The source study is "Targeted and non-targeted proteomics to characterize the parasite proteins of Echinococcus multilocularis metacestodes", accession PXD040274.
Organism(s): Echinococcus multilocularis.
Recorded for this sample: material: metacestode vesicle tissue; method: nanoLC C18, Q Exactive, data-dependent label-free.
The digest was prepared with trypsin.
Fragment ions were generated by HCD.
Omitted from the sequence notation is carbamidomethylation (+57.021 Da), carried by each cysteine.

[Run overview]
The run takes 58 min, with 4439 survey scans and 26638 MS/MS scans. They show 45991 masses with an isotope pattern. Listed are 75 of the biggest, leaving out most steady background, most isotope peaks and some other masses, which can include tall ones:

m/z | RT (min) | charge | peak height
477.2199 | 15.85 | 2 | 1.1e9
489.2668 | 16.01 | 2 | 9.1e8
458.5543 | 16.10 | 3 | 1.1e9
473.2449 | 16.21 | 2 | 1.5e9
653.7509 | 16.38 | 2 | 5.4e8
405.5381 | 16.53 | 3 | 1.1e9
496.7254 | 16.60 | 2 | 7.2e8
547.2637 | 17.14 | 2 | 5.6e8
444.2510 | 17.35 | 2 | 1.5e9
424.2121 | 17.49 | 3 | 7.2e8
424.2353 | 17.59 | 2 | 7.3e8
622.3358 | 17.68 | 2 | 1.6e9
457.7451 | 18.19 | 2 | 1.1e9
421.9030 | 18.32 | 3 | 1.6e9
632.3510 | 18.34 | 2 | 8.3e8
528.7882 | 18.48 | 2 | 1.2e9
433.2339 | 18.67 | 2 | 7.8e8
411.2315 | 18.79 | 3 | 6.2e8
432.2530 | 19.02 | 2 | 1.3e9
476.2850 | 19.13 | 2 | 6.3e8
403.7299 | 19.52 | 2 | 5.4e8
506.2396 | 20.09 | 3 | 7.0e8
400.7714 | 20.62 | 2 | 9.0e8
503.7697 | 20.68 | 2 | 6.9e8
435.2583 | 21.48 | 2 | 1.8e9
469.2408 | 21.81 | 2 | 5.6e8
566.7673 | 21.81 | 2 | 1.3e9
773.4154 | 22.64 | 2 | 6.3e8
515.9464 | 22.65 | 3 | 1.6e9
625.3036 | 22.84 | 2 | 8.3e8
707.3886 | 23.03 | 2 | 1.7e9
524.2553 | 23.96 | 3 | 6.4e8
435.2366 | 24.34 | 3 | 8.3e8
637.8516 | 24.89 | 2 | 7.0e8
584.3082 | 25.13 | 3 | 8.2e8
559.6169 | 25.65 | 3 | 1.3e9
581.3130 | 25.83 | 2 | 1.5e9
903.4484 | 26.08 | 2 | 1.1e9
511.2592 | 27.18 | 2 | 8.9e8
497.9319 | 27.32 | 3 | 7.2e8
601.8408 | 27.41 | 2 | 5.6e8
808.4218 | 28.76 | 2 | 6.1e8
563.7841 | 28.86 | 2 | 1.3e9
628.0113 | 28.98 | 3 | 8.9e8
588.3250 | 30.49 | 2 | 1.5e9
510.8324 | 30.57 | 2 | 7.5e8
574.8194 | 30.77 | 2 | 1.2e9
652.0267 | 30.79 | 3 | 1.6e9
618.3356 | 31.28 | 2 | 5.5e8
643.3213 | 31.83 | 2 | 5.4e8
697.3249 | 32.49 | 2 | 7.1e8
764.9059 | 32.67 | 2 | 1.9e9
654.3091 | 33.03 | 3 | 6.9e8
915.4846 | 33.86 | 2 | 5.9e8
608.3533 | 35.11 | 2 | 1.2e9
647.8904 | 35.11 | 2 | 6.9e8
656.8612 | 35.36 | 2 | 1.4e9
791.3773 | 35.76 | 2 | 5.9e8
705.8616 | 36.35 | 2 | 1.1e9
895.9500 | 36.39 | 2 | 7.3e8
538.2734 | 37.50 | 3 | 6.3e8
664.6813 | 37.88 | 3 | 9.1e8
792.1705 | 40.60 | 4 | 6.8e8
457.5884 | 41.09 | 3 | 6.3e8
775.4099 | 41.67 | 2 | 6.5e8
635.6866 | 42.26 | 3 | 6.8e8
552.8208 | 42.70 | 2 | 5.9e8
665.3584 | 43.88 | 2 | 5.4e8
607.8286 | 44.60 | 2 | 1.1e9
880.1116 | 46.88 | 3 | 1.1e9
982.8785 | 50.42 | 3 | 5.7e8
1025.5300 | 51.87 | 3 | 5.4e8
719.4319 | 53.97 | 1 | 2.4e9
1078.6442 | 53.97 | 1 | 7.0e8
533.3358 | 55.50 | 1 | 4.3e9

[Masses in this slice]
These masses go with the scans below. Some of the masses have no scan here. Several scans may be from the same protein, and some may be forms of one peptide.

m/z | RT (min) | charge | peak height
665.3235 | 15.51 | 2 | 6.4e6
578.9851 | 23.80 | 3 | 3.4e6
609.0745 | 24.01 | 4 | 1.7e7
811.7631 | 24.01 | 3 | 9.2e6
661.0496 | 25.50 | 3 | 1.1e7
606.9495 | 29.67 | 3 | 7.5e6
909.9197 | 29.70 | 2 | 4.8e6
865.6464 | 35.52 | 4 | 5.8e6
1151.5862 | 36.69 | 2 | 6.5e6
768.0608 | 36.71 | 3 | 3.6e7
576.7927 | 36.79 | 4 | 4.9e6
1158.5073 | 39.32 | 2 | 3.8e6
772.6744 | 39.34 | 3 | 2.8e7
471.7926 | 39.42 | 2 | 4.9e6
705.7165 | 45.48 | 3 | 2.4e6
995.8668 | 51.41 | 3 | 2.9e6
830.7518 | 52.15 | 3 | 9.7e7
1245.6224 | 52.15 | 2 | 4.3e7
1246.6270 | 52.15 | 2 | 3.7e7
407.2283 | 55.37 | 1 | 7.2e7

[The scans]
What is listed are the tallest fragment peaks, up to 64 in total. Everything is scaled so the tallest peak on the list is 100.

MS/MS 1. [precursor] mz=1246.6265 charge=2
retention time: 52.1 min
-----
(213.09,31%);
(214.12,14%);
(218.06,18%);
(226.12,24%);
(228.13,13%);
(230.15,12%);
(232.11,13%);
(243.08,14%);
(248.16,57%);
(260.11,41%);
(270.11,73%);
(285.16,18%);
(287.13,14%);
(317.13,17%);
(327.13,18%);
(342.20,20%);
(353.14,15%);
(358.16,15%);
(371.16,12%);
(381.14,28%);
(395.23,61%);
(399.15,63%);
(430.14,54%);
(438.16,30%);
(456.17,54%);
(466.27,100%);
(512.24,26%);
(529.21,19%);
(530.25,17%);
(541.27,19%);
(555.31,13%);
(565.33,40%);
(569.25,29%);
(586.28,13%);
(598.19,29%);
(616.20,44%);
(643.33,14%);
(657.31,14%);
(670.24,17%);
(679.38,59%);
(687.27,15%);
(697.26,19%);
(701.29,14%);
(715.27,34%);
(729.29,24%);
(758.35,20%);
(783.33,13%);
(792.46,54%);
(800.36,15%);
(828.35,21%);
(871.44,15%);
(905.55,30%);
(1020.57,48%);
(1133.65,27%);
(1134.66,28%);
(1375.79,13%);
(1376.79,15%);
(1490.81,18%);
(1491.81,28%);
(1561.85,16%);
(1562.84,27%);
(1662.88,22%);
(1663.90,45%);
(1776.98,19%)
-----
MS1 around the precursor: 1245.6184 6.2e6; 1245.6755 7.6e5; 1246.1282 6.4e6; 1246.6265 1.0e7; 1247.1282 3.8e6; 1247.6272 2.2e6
Fragment matches: 248.16 is y2+, 395.23 is y3+, 466.27 is y4+, 565.33 is y5+, 679.38 is y6+, 792.46 is y7+, 905.55 is y8+, 1020.57 is y9+, 1133.65 is y10+, 1375.79 is y12+, 1490.81 is y13+, 1561.85 is y14+, 1662.88 is y15+, 260.11 is b2+, 317.13 is b3+, 529.21 is b5+, 715.27 is b7+, 828.35 is b8+, 230.15 is y2-H2O+, 697.26 is b7-H2O+, 232.11 is a2+, 800.36 is a8+, 213.09 is int PD, 214.12 is int NV, 218.06 is int CG, 228.13 is int LN, 270.11 is int GPD, 285.16 is int NVA, 327.13 is int GPDG, 342.20 is int LID, 358.16 is int DEL, 399.15 is int PDGE, 430.14 is int CGPD, 512.24 is int PDGEI, 1134.66 is y10+ M+1, 1376.79 is y12+ M+1, 1491.81 is y13+ M+1, 1562.84 is y14+ M+1
Suggested sequence: VCGPDGEITADELIDILNVAFTK via the M+2 peak, probability 0.99
Source protein: Calpain A (EmuJ_000911200, A0A068Y9K5)

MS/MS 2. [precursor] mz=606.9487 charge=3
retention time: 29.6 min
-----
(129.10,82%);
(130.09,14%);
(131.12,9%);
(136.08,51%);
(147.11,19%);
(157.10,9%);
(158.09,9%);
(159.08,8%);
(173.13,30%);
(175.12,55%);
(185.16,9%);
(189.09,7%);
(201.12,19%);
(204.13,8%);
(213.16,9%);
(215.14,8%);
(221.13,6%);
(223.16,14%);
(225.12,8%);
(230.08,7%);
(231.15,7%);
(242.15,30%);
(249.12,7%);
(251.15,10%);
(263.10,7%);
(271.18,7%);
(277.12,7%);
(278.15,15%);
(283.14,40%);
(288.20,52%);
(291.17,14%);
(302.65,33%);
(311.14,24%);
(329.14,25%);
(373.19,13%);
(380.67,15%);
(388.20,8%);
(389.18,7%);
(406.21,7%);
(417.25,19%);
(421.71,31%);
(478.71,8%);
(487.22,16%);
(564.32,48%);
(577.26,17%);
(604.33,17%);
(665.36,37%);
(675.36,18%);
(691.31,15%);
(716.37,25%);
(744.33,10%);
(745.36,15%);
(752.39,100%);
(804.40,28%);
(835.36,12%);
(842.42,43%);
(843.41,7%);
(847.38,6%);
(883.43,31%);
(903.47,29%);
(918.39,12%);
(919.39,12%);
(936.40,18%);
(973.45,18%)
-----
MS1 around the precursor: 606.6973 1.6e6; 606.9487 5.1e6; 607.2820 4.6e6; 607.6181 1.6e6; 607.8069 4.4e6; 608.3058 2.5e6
Fragment matches: 175.12 is y1+, 288.20 is y2+, 417.25 is y3+, 564.32 is y4+, 665.36 is y5+, 752.39 is y6+, 883.43 is y7+, 577.26 is b5+, 691.31 is b6+, 835.36 is b8+, 936.40 is b9+, 158.09 is y1-NH3+, 271.18 is y2-NH3+, 373.19 is b3-H2O+, 380.67 is b7-H2O++, 918.39 is b9-H2O+, 919.39 is b9-NH3+
Suggested sequence: KFDADNSGTMSTFELR, probability 0.99
Source protein: Calpain A (EmuJ_000911200, A0A068Y9K5)

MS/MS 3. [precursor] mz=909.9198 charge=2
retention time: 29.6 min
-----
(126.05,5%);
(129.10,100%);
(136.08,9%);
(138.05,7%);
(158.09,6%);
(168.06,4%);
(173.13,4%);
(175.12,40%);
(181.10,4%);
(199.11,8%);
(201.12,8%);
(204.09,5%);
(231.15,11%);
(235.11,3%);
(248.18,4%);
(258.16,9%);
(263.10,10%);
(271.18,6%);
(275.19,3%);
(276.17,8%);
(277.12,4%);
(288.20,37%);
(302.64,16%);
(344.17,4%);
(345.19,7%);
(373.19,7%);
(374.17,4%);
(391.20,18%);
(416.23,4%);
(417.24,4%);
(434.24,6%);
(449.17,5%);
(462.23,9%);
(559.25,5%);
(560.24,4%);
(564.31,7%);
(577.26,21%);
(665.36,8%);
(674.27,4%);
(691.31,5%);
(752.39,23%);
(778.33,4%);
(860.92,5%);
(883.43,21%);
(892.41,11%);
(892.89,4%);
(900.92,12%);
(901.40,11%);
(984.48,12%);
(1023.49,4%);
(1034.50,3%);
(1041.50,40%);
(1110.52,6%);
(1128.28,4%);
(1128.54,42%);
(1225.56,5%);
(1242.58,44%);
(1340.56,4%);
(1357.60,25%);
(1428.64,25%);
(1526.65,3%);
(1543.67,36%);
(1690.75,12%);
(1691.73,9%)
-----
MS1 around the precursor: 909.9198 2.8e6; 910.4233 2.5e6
Same neutral mass as scan 2, at another charge and at about the same time. Recurring here: that scan's b6+, y1+, y2+, y3+, y4+, y5+, y6+ and y7+.
Fragment matches: 175.12 is y1+, 288.20 is y2+, 417.24 is y3+, 564.31 is y4+, 665.36 is y5+, 752.39 is y6+, 883.43 is y7+, 984.48 is y8+, 1041.50 is y9+, 1128.54 is y10+, 1242.58 is y11+, 1357.60 is y12+, 1428.64 is y13+, 1543.67 is y14+, 1690.75 is y15+, 276.17 is b2+, 391.20 is b3+, 462.23 is b4+, 577.26 is b5+, 691.31 is b6+, 778.33 is b7+, 158.09 is y1-NH3+, 271.18 is y2-NH3+, 1023.49 is y9-H2O+, 1110.52 is y10-H2O+, 1225.56 is y11-NH3+, 1526.65 is y14-NH3+, 258.16 is b2-H2O+, 373.19 is b3-H2O+, 374.17 is b3-NH3+, 559.25 is b5-H2O+, 560.24 is b5-NH3+, 674.27 is b6-NH3+, 248.18 is a2+, 434.24 is a4+, 900.92 is p-H2O++, 901.40 is p-NH3++, 235.11 is int FD-CO, 263.10 is int FD, 277.12 is int FE, 449.17 is int FDAD
Suggested sequence: KFDADNSGTMSTFELR, probability 0.99
Source protein: Calpain A (EmuJ_000911200, A0A068Y9K5)

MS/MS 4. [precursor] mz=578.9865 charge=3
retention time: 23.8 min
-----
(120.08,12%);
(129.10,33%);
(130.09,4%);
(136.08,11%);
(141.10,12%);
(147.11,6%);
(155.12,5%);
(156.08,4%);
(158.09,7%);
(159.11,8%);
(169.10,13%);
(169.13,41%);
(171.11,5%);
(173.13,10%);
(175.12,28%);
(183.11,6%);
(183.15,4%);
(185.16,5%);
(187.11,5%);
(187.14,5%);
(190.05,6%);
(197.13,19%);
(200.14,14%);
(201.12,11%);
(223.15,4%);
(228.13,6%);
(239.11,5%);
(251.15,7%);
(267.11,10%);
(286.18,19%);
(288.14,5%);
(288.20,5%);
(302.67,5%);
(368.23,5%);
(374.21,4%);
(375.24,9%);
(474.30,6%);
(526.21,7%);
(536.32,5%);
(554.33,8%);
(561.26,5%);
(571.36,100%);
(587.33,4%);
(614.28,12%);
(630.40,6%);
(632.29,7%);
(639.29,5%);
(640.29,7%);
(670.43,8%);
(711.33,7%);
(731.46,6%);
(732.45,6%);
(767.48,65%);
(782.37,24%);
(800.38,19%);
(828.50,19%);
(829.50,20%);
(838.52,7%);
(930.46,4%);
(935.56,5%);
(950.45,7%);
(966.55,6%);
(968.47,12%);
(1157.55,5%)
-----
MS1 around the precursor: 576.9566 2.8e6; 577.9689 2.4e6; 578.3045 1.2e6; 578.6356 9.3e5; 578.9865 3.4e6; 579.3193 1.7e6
Fragment matches: 175.12 is y1+, 375.24 is y3+, 474.30 is y4+, 571.36 is y5+, 286.18 is y5++, 670.43 is y6+, 767.48 is y7+, 838.52 is y8+, 561.26 is b5+, 632.29 is b6+, 800.38 is b8+, 968.47 is b10+, 158.09 is y1-NH3+, 554.33 is y5-NH3+, 614.28 is b6-H2O+, 711.33 is b7-H2O+, 782.37 is b8-H2O+, 950.45 is b10-H2O+, 141.10 is int AP-CO, 169.10 is int AP, 169.13 is int PV-CO, 173.13 is int VT-CO, 183.11 is int VT-H2O, 197.13 is int PV, 200.14 is int KA, 201.12 is int VT, 368.23 is int KAPA
Suggested sequence: EDSTKAPAPAPVPVTVR, probability 0.99
Source protein: Calpain A (EmuJ_000911200, A0A068Y9K5)

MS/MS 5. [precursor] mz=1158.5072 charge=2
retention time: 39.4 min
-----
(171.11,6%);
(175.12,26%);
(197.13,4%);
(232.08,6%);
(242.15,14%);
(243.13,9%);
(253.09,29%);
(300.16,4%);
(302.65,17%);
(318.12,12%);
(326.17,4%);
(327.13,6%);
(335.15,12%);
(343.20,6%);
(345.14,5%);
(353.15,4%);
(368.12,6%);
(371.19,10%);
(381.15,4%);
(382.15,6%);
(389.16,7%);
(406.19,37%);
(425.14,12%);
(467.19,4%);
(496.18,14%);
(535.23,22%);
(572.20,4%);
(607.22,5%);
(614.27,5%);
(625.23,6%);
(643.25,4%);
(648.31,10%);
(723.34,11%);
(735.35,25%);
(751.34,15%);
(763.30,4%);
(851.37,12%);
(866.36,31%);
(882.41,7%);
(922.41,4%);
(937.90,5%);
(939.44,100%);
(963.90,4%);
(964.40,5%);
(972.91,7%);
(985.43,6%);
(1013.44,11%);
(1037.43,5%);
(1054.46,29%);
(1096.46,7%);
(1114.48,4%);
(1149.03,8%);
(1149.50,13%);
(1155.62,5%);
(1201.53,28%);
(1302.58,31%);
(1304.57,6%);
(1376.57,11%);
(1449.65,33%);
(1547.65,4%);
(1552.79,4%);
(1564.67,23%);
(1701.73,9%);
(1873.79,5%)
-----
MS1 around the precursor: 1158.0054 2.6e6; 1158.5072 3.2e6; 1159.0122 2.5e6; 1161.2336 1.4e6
Fragment matches: 175.12 is y1+, 335.15 is y2+, 406.19 is y3+, 535.23 is y4+, 648.31 is y5+, 735.35 is y6+, 882.41 is y7+, 939.44 is y8+, 1054.46 is y9+, 1201.53 is y10+, 1302.58 is y11+, 1449.65 is y12+, 1564.67 is y13+, 1701.73 is y14+, 851.37 is y14++, 1873.79 is y16+, 972.91 is y17++, 1037.43 is y18++, 242.15 is b3+, 371.19 is b4+, 614.27 is b7+, 751.34 is b8+, 866.36 is b9+, 1013.44 is b10+, 1114.48 is b11+, 1376.57 is b13+, 318.12 is y2-NH3+, 389.16 is y3-NH3+, 922.41 is y8-NH3+, 1547.65 is y13-NH3+, 963.90 is y17-H2O++, 964.40 is y17-NH3++, 1096.46 is b11-H2O+, 343.20 is a4+, 723.34 is a8+, 1149.50 is p-NH3++, 171.11 is int GL, 232.08 is int AC, 243.13 is int LE, 253.09 is int DH, 300.16 is int GLE, 368.12 is int DHD, 381.15 is int AGDH, 425.14 is int GDHD
Suggested sequence: AGLEAGDHDFTFDGFSIEACR via the M+1 peak, probability 0.99
Source protein: Calpain A (EmuJ_000911200, A0A068Y9K5)

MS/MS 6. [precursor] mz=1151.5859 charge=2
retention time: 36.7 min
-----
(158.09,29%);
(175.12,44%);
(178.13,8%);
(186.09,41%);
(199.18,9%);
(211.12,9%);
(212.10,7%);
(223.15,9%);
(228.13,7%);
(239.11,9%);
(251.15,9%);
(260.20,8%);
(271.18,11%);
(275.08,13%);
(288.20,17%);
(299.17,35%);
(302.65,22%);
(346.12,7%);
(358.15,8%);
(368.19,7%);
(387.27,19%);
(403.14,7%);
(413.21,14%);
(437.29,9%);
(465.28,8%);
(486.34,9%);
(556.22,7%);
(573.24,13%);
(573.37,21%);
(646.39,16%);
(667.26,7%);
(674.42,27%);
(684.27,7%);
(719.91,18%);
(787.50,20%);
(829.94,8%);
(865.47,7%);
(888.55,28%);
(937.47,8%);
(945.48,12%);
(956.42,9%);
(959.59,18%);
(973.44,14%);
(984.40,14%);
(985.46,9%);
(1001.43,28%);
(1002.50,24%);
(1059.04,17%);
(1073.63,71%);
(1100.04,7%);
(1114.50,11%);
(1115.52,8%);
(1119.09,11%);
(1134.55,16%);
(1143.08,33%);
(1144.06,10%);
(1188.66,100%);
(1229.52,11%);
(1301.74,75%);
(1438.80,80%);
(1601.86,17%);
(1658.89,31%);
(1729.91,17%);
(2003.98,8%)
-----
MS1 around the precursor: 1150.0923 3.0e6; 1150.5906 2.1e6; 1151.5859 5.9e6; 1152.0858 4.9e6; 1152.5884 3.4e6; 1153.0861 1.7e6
Fragment matches: 175.12 is y1+, 288.20 is y2+, 387.27 is y3+, 486.34 is y4+, 573.37 is y5+, 674.42 is y6+, 787.50 is y7+, 888.55 is y8+, 959.59 is y9+, 1073.63 is y10+, 1188.66 is y11+, 1301.74 is y12+, 1438.80 is y13+, 719.91 is y13++, 1601.86 is y14+, 1658.89 is y15+, 829.94 is y15++, 1729.91 is y16+, 865.47 is y16++, 945.48 is y17++, 2003.98 is y18+, 1002.50 is y18++, 1059.04 is y19++, 186.09 is b2+, 299.17 is b3+, 413.21 is b4+, 573.24 is b5+, 1001.43 is b9+, 1114.50 is b10+, 1229.52 is b11+, 556.22 is b5-NH3+, 684.27 is b7-NH3+, 984.40 is b9-NH3+, 158.09 is a2+, 271.18 is a3+, 973.44 is a9+, 1143.08 is p-NH3++, 223.15 is int HI-CO, 228.13 is int LN, 251.15 is int HI, 275.08 is int NC, 346.12 is int NCA, 358.15 is int GYH, 403.14 is int NCAG
Suggested sequence: NALNCAGYHIDNATLTSVVLR, probability 0.99
Source protein: Calpain A (EmuJ_000911200, A0A068Y9K5)

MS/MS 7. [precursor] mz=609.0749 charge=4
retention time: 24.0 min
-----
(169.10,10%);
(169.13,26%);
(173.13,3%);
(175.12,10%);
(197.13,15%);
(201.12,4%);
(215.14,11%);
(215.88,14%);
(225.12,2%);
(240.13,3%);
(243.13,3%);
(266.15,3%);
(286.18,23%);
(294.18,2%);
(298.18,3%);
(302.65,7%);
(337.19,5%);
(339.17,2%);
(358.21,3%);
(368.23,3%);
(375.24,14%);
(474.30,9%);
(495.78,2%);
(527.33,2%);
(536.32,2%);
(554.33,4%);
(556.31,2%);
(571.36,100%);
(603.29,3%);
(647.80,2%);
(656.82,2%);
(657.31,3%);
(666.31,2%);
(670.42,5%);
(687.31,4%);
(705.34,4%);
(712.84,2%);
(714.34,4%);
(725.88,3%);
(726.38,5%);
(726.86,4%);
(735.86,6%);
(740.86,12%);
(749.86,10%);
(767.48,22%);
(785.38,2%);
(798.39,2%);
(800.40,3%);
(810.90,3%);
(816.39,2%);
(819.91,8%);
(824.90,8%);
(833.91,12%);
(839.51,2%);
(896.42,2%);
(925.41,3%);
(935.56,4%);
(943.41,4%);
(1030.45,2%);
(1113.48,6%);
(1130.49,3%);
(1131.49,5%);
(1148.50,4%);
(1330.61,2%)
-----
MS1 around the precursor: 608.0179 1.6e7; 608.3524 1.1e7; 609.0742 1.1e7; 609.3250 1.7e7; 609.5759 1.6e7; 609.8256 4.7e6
Compared with scan 4, this peptide measures about 698.33 Da heavier. The peaks in common include scan 4's y1+, y3+, y4+, y5+, y5++, y6+ and y7+.
Fragment matches: 175.12 is y1+, 375.24 is y3+, 474.30 is y4+, 571.36 is y5+, 286.18 is y5++, 670.42 is y6+, 767.48 is y7+, 935.56 is y9+, 243.13 is b2+, 943.41 is b8+, 1030.45 is b9+, 1131.49 is b10+, 714.34 is b13++, 749.86 is b14++, 798.39 is b15++, 833.91 is b16++, 358.21 is y3-NH3+, 554.33 is y5-NH3+, 225.12 is b2-H2O+, 339.17 is b3-H2O+, 925.41 is b8-H2O+, 1113.48 is b10-H2O+, 656.82 is b12-H2O++, 657.31 is b12-NH3++, 705.34 is b13-H2O++, 740.86 is b14-H2O++, 824.90 is b16-H2O++, 215.14 is a2+, 169.10 is int AP, 169.13 is int PV-CO, 173.13 is int VT-CO, 197.13 is int PV, 201.12 is int VT, 240.13 is int APA, 266.15 is int PAP, 294.18 is int PVP, 298.18 is int PVT, 337.19 is int APAP, 368.23 is int KAPA
Suggested sequence: ELNEGREDSTKAPAPAPVPVTVR, probability 0.99
Source protein: Calpain A (EmuJ_000911200, A0A068Y9K5)

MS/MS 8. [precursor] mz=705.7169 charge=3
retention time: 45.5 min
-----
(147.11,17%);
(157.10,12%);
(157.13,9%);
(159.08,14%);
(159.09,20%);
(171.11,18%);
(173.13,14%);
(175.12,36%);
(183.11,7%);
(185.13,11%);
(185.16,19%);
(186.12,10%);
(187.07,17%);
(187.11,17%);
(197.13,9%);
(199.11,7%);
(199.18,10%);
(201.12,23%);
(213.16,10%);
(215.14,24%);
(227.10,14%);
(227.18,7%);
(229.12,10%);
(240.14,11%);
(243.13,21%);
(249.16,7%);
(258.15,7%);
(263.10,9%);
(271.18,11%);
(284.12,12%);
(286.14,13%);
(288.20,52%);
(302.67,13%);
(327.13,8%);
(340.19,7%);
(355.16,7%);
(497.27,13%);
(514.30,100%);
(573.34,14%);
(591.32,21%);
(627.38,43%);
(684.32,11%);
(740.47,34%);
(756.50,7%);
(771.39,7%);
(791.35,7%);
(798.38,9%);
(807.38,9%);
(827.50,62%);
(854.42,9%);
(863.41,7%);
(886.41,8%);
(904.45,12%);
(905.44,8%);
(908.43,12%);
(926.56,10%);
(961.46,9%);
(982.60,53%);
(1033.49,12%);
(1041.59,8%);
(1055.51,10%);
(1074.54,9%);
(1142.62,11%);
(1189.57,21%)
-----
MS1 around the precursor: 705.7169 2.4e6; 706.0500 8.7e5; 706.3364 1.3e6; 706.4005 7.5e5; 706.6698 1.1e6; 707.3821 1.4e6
Fragment matches: 175.12 is y1+, 288.20 is y2+, 514.30 is y4+, 627.38 is y5+, 740.47 is y6+, 827.50 is y7+, 926.56 is y8+, 1041.59 is y9+, 157.10 is b2+, 791.35 is b7+, 904.45 is b8+, 961.46 is b9+, 1074.54 is b10+, 1189.57 is b11+, 271.18 is y2-NH3+, 497.27 is y4-NH3+, 171.11 is int LG, 173.13 is int SL-CO, 183.11 is int SL-H2O, 187.11 is int VS, 199.11 is int PE-CO, 199.18 is int LI-CO, 201.12 is int SL, 215.14 is int EI-CO, 227.10 is int PE, 227.18 is int LI, 229.12 is int DL, 240.14 is int EK-H2O, 243.13 is int EI, 258.15 is int EK, 263.10 is int FD, 286.14 is int DLG, 340.19 is int IPE
Suggested sequence: GVFDEKDLGLDVSLIPEIR, probability 0.99
Source protein: 17S U2 SnRNP complex component HTATSF1 (EmuJ_001138900, A0A068YGD6)

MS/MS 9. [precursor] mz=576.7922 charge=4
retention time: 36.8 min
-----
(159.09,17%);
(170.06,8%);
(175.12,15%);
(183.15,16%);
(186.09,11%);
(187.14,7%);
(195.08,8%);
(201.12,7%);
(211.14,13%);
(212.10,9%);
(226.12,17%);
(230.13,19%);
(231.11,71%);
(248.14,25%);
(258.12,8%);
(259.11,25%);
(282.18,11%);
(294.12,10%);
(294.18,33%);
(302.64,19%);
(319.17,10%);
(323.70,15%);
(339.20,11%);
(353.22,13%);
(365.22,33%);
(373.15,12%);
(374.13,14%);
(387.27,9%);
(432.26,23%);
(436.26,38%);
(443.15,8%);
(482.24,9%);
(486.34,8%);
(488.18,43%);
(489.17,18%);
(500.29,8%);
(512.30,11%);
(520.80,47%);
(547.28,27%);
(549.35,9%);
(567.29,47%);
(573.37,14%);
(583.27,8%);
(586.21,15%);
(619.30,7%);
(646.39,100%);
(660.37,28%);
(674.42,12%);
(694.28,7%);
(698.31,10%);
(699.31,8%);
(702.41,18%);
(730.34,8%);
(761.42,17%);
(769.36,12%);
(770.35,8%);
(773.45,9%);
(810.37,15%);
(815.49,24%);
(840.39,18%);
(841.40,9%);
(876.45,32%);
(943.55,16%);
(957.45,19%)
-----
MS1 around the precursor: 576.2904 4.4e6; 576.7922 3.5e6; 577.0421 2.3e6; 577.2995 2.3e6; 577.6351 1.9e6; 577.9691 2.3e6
Fragment matches: 175.12 is y1+, 387.27 is y3+, 486.34 is y4+, 573.37 is y5+, 674.42 is y6+, 186.09 is b2+, 699.31 is b13-H2O++
Suggested sequence: NALNCAGYHIDN[Deamidated]ATLTSVVLR via the M+1 peak, probability 0.35 or NALN[Deamidated]CAGYHIDNATLTSVVLR via the M+1 peak, probability 0.30 or N[Deamidated]ALNCAGYHIDNATLTSVVLR via the M+1 peak, probability 0.15
Source protein: Calpain A (EmuJ_000911200, A0A068Y9K5), if the peptide is right

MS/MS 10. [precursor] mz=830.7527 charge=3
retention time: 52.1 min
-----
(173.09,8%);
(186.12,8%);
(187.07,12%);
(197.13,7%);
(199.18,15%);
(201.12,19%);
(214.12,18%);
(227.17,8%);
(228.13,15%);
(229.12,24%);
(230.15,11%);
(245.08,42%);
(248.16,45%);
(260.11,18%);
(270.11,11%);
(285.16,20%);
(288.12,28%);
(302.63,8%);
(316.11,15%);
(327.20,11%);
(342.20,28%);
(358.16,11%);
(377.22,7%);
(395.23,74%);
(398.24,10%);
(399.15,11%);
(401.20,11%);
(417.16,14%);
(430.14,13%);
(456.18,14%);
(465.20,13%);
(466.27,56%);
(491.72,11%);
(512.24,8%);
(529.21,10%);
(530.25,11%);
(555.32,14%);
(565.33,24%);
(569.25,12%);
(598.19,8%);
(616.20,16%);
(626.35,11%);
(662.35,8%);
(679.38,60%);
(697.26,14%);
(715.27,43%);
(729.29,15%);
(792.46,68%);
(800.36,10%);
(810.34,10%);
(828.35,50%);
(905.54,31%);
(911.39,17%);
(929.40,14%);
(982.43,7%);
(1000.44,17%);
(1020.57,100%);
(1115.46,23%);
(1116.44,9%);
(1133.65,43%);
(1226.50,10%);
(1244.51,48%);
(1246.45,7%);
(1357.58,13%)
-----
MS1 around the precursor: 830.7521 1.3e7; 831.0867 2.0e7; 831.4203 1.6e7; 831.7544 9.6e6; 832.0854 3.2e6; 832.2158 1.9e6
Fragment matches: 248.16 is y2+, 395.23 is y3+, 466.27 is y4+, 565.33 is y5+, 679.38 is y6+, 792.46 is y7+, 905.54 is y8+, 1020.57 is y9+, 1133.65 is y10+, 260.11 is b2+, 529.21 is b5+, 715.27 is b7+, 828.35 is b8+, 929.40 is b9+, 1000.44 is b10+, 1244.51 is b12+, 1357.58 is b13+, 230.15 is y2-H2O+, 377.22 is y3-H2O+, 662.35 is y6-NH3+, 697.26 is b7-H2O+, 810.34 is b8-H2O+, 911.39 is b9-H2O+, 982.43 is b10-H2O+, 1226.50 is b12-H2O+, 800.36 is a8+, 173.09 is int TA, 186.12 is int NV-CO, 187.07 is int GE, 199.18 is int LI-CO, 201.12 is int ID-CO, 214.12 is int NV, 227.17 is int LI, 228.13 is int LN, 229.12 is int ID, 245.08 is int DE, 270.11 is int GPD, 285.16 is int NVA, 288.12 is int TAD, 316.11 is int ADE, 327.20 is int LNV, 342.20 is int LID, 358.16 is int DEL, 398.24 is int LNVA, 399.15 is int PDGE, 401.20 is int GEIT, 417.16 is int TADE, 430.14 is int CGPD
Suggested sequence: VCGPDGEITADELIDILNVAFTK, probability 0.99
Source protein: Calpain A (EmuJ_000911200, A0A068Y9K5)

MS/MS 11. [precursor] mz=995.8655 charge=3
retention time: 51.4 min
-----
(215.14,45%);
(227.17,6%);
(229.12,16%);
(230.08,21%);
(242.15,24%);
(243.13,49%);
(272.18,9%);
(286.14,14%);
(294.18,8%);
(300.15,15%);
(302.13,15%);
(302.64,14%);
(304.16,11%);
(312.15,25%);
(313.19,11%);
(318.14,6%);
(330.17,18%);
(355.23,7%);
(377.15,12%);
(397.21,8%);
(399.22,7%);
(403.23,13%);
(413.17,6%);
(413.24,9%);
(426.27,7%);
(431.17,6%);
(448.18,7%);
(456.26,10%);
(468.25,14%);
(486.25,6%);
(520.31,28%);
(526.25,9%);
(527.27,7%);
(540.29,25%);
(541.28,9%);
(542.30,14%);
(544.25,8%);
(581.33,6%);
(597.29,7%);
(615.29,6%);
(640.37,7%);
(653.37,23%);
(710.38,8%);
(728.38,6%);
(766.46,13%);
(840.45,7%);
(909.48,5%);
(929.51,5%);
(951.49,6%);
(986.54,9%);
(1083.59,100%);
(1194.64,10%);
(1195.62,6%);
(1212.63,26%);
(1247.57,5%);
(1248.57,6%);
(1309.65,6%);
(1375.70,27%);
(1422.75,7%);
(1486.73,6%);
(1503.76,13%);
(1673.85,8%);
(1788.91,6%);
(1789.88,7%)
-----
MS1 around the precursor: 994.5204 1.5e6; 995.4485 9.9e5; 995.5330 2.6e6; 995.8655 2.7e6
Fragment matches: 304.16 is y2+, 403.23 is y3+, 540.29 is y4+, 653.37 is y5+, 766.46 is y6+, 986.54 is y8+, 1083.59 is y9+, 542.30 is y9++, 1212.63 is y10+, 1375.70 is y11+, 1503.76 is y12+, 1673.85 is y14+, 951.49 is y16++, 243.13 is b2+, 330.17 is b3+, 544.25 is b5+, 728.38 is b7+, 456.26 is y7-H2O++, 1194.64 is y10-H2O+, 1195.62 is y10-NH3+, 1486.73 is y12-NH3+, 312.15 is b3-H2O+, 526.25 is b5-H2O+, 710.38 is b7-H2O+, 215.14 is a2+, 227.17 is int IL, 229.12 is int DL, 242.15 is int LQ, 286.14 is int LDG, 300.15 is int DLA, 302.13 is int SVD, 318.14 is int PGY, 355.23 is int LQI, 399.22 is int VDLA, 413.24 is int DLAL, 426.27 is int LALQ
Suggested sequence: IESVDLALQILDGLQYEPGYILHVER via the M+2 peak, probability 0.98
Source protein: 17S U2 SnRNP complex component HTATSF1 (EmuJ_001138900, A0A068YGD6)

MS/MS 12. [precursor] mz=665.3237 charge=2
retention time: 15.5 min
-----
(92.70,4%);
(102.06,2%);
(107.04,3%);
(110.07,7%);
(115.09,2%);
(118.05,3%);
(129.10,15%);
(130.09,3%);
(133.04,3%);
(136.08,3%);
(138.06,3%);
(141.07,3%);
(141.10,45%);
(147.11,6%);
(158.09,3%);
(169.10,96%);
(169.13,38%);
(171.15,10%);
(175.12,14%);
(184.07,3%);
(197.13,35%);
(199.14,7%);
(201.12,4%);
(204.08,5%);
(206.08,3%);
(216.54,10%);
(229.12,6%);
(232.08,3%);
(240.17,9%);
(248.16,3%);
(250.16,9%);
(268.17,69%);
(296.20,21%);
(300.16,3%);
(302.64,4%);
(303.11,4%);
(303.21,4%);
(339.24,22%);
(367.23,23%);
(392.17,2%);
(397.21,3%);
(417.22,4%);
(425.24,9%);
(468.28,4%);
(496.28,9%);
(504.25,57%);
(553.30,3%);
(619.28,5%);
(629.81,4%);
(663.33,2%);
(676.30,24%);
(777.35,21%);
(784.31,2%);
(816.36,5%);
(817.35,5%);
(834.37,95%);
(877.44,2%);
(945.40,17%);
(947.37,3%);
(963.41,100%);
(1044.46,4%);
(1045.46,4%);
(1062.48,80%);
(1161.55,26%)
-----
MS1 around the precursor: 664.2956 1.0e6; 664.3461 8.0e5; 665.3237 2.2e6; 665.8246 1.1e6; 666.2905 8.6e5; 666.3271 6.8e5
Fragment matches: 175.12 is y1+, 417.22 is y4+, 504.25 is y5+, 619.28 is y6+, 676.30 is y7+, 777.35 is y8+, 834.37 is y9+, 963.41 is y10+, 1062.48 is y11+, 1161.55 is y12+, 629.81 is y13++, 169.10 is b2+, 268.17 is b3+, 367.23 is b4+, 496.28 is b5+, 553.30 is b6+, 158.09 is y1-NH3+, 816.36 is y9-H2O+, 817.35 is y9-NH3+, 945.40 is y10-H2O+, 1044.46 is y11-H2O+, 1045.46 is y11-NH3+, 250.16 is b3-H2O+, 141.10 is a2+, 240.17 is a3+, 339.24 is a4+, 468.28 is a5+, 169.13 is int PV-CO, 171.15 is int VV-CO, 197.13 is int PV, 199.14 is int VV, 201.12 is int VE-CO, 229.12 is int VE, 296.20 is int PVV, 425.24 is int PVVE, 102.06 is imm. E
Suggested sequence: APVVEGTGDSGGQR, probability 0.99
Source protein: 17S U2 SnRNP complex component HTATSF1 (EmuJ_001138900, A0A068YGD6)

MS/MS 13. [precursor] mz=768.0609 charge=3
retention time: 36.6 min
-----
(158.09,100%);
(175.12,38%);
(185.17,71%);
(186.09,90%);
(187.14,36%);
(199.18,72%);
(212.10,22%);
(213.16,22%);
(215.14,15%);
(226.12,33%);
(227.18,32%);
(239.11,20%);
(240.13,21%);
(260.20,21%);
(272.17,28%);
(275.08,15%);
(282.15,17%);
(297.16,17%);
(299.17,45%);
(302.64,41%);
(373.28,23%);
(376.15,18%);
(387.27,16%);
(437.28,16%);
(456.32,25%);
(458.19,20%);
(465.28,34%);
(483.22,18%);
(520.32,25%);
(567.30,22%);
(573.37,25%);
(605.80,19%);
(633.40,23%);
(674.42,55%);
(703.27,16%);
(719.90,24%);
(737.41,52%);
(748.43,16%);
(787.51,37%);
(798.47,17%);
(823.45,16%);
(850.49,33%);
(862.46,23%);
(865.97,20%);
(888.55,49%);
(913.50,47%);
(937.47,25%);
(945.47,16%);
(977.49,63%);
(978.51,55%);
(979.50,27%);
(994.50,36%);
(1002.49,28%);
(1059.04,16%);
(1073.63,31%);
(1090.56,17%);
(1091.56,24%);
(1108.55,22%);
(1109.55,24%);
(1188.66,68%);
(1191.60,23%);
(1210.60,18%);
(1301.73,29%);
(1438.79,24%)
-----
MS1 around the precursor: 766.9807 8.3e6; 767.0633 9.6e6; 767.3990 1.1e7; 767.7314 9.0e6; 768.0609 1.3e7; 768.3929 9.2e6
Same neutral mass as scan 6, in a different charge state and at about the same time. Recurring here: that scan's y10+, y11+, y12+, y13+, y13++, y17++, y18++ and y19++.
Fragment matches: 175.12 is y1+, 387.27 is y3+, 573.37 is y5+, 674.42 is y6+, 787.51 is y7+, 888.55 is y8+, 1073.63 is y10+, 1188.66 is y11+, 1301.73 is y12+, 1438.79 is y13+, 719.90 is y13++, 945.47 is y17++, 1002.49 is y18++, 1059.04 is y19++, 186.09 is b2+, 299.17 is b3+, 282.15 is b3-NH3+, 158.09 is a2+
Suggested sequence: NALNCAGYHIDNATLTSVVLR, probability 0.99
Source protein: Calpain A (EmuJ_000911200, A0A068Y9K5)

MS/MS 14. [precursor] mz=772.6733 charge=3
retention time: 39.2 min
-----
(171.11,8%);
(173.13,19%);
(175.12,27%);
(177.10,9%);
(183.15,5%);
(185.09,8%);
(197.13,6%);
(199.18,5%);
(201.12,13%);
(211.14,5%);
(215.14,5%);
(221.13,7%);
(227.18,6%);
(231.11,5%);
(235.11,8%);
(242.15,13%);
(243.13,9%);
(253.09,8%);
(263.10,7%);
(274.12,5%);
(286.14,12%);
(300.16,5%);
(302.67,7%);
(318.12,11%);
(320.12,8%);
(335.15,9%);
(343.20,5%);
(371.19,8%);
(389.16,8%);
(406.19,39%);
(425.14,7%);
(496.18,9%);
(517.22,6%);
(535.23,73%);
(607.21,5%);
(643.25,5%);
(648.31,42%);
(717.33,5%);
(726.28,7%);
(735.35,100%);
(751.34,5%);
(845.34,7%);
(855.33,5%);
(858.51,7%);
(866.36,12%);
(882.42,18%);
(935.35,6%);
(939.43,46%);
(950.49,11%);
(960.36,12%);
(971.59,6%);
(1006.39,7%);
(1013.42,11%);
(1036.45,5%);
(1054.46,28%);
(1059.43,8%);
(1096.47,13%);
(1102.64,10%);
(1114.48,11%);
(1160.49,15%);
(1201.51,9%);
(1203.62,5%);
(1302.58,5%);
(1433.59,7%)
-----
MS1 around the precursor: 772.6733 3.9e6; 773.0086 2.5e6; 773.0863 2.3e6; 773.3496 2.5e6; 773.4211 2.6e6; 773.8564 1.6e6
Fragment matches: 175.12 is y1+, 335.15 is y2+, 406.19 is y3+, 535.23 is y4+, 648.31 is y5+, 735.35 is y6+, 882.42 is y7+, 939.43 is y8+, 1054.46 is y9+, 1302.58 is y11+, 242.15 is b3+, 371.19 is b4+, 751.34 is b8+, 866.36 is b9+, 1013.42 is b10+, 1114.48 is b11+, 1433.59 is b14+, 318.12 is y2-NH3+, 389.16 is y3-NH3+, 517.22 is y4-H2O+, 717.33 is y6-H2O+, 1036.45 is y9-H2O+, 1096.47 is b11-H2O+, 343.20 is a4+, 171.11 is int GL, 173.13 is int SI-CO, 201.12 is int SI, 215.14 is int LE-CO, 235.11 is int FS, 243.13 is int LE, 253.09 is int DH, 263.10 is int DF, 300.16 is int GLE, 320.12 is int FDG, 425.14 is int GDHD
Suggested sequence: AGLEAGDHDFTFDGFSIEACR via the M+1 peak, probability 0.99
Source protein: Calpain A (EmuJ_000911200, A0A068Y9K5)

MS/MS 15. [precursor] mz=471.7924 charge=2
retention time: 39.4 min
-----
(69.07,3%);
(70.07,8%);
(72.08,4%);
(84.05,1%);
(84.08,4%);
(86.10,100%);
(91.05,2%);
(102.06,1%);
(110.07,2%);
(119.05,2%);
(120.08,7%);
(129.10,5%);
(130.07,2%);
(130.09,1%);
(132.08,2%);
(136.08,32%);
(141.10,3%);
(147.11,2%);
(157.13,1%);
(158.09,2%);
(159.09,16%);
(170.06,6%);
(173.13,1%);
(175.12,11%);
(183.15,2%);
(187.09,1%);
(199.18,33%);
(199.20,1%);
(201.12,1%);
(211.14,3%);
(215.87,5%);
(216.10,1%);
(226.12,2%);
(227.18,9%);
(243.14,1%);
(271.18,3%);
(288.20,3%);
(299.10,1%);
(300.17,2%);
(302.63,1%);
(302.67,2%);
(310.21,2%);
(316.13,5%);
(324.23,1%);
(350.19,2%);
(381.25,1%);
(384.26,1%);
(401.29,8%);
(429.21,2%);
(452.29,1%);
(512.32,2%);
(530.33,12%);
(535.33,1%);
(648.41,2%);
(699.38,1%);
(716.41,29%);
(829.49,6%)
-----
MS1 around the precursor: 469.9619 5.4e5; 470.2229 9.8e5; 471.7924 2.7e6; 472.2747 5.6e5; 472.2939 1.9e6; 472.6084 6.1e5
Fragment matches: 175.12 is y1+, 288.20 is y2+, 401.29 is y3+, 530.33 is y4+, 716.41 is y5+, 829.49 is y6+, 227.18 is b2+, 158.09 is y1-NH3+, 271.18 is y2-NH3+, 384.26 is y3-NH3+, 512.32 is y4-H2O+, 699.38 is y5-NH3+, 350.19 is y5-NH3++, 199.18 is a2+, 243.14 is int EI, 316.13 is int WE, 429.21 is int LWE, 84.05 is imm. E-H2O, 86.10 is imm. L/I, 102.06 is imm. E, 159.09 is imm. W
Suggested sequence: ILWEILR, probability 0.99
Source protein: Calpain A (EmuJ_000911200, A0A068Y9K5)

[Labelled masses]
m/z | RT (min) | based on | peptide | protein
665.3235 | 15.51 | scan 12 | APVVEGTGDSGGQR | 17S U2 SnRNP complex component HTATSF1 (A0A068YGD6)
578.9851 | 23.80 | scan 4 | EDSTKAPAPAPVPVTVR | Calpain A (A0A068Y9K5)
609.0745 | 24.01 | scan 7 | ELNEGREDSTKAPAPAPVPVTVR | Calpain A (A0A068Y9K5)
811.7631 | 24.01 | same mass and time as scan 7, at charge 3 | ELNEGREDSTKAPAPAPVPVTVR | Calpain A (A0A068Y9K5)
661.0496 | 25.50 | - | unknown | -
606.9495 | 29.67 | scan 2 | KFDADNSGTMSTFELR | Calpain A (A0A068Y9K5)
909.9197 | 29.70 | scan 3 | KFDADNSGTMSTFELR | Calpain A (A0A068Y9K5)
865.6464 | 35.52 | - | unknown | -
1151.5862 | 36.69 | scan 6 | NALNCAGYHIDNATLTSVVLR | Calpain A (A0A068Y9K5)
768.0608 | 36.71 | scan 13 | NALNCAGYHIDNATLTSVVLR | Calpain A (A0A068Y9K5)
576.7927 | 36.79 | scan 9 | NALNCAGYHIDN[Deamidated]ATLTSVVLR via the M+1 peak (only a guess) | Calpain A (A0A068Y9K5), if the peptide is right
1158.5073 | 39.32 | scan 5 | AGLEAGDHDFTFDGFSIEACR via the M+1 peak | Calpain A (A0A068Y9K5)
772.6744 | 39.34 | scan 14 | AGLEAGDHDFTFDGFSIEACR via the M+1 peak | Calpain A (A0A068Y9K5)
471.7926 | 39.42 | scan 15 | ILWEILR | Calpain A (A0A068Y9K5)
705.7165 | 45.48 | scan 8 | GVFDEKDLGLDVSLIPEIR | 17S U2 SnRNP complex component HTATSF1 (A0A068YGD6)
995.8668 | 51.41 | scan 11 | IESVDLALQILDGLQYEPGYILHVER via the M+2 peak | 17S U2 SnRNP complex component HTATSF1 (A0A068YGD6)
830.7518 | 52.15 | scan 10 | VCGPDGEITADELIDILNVAFTK | Calpain A (A0A068Y9K5)
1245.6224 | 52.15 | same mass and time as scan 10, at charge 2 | VCGPDGEITADELIDILNVAFTK | Calpain A (A0A068Y9K5)
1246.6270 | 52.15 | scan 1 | VCGPDGEITADELIDILNVAFTK via the M+2 peak | Calpain A (A0A068Y9K5)
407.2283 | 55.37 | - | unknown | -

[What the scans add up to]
- Scans 1, 2, 3, 4, 5, 6, 7, 10, 13, 14 and 15: 7 peptides of Calpain A (EmuJ_000911200, A0A068Y9K5). These scans cover residues 610-655, 686-706, 727-733 and 741-777 of its 822 residues. Scan 9 may belong here too.
- Scans 8, 11 and 12: 3 peptides of 17S U2 SnRNP complex component HTATSF1 (EmuJ_001138900, A0A068YGD6). These scans cover residues 274-299, 354-372 and 425-438 of its 517 residues.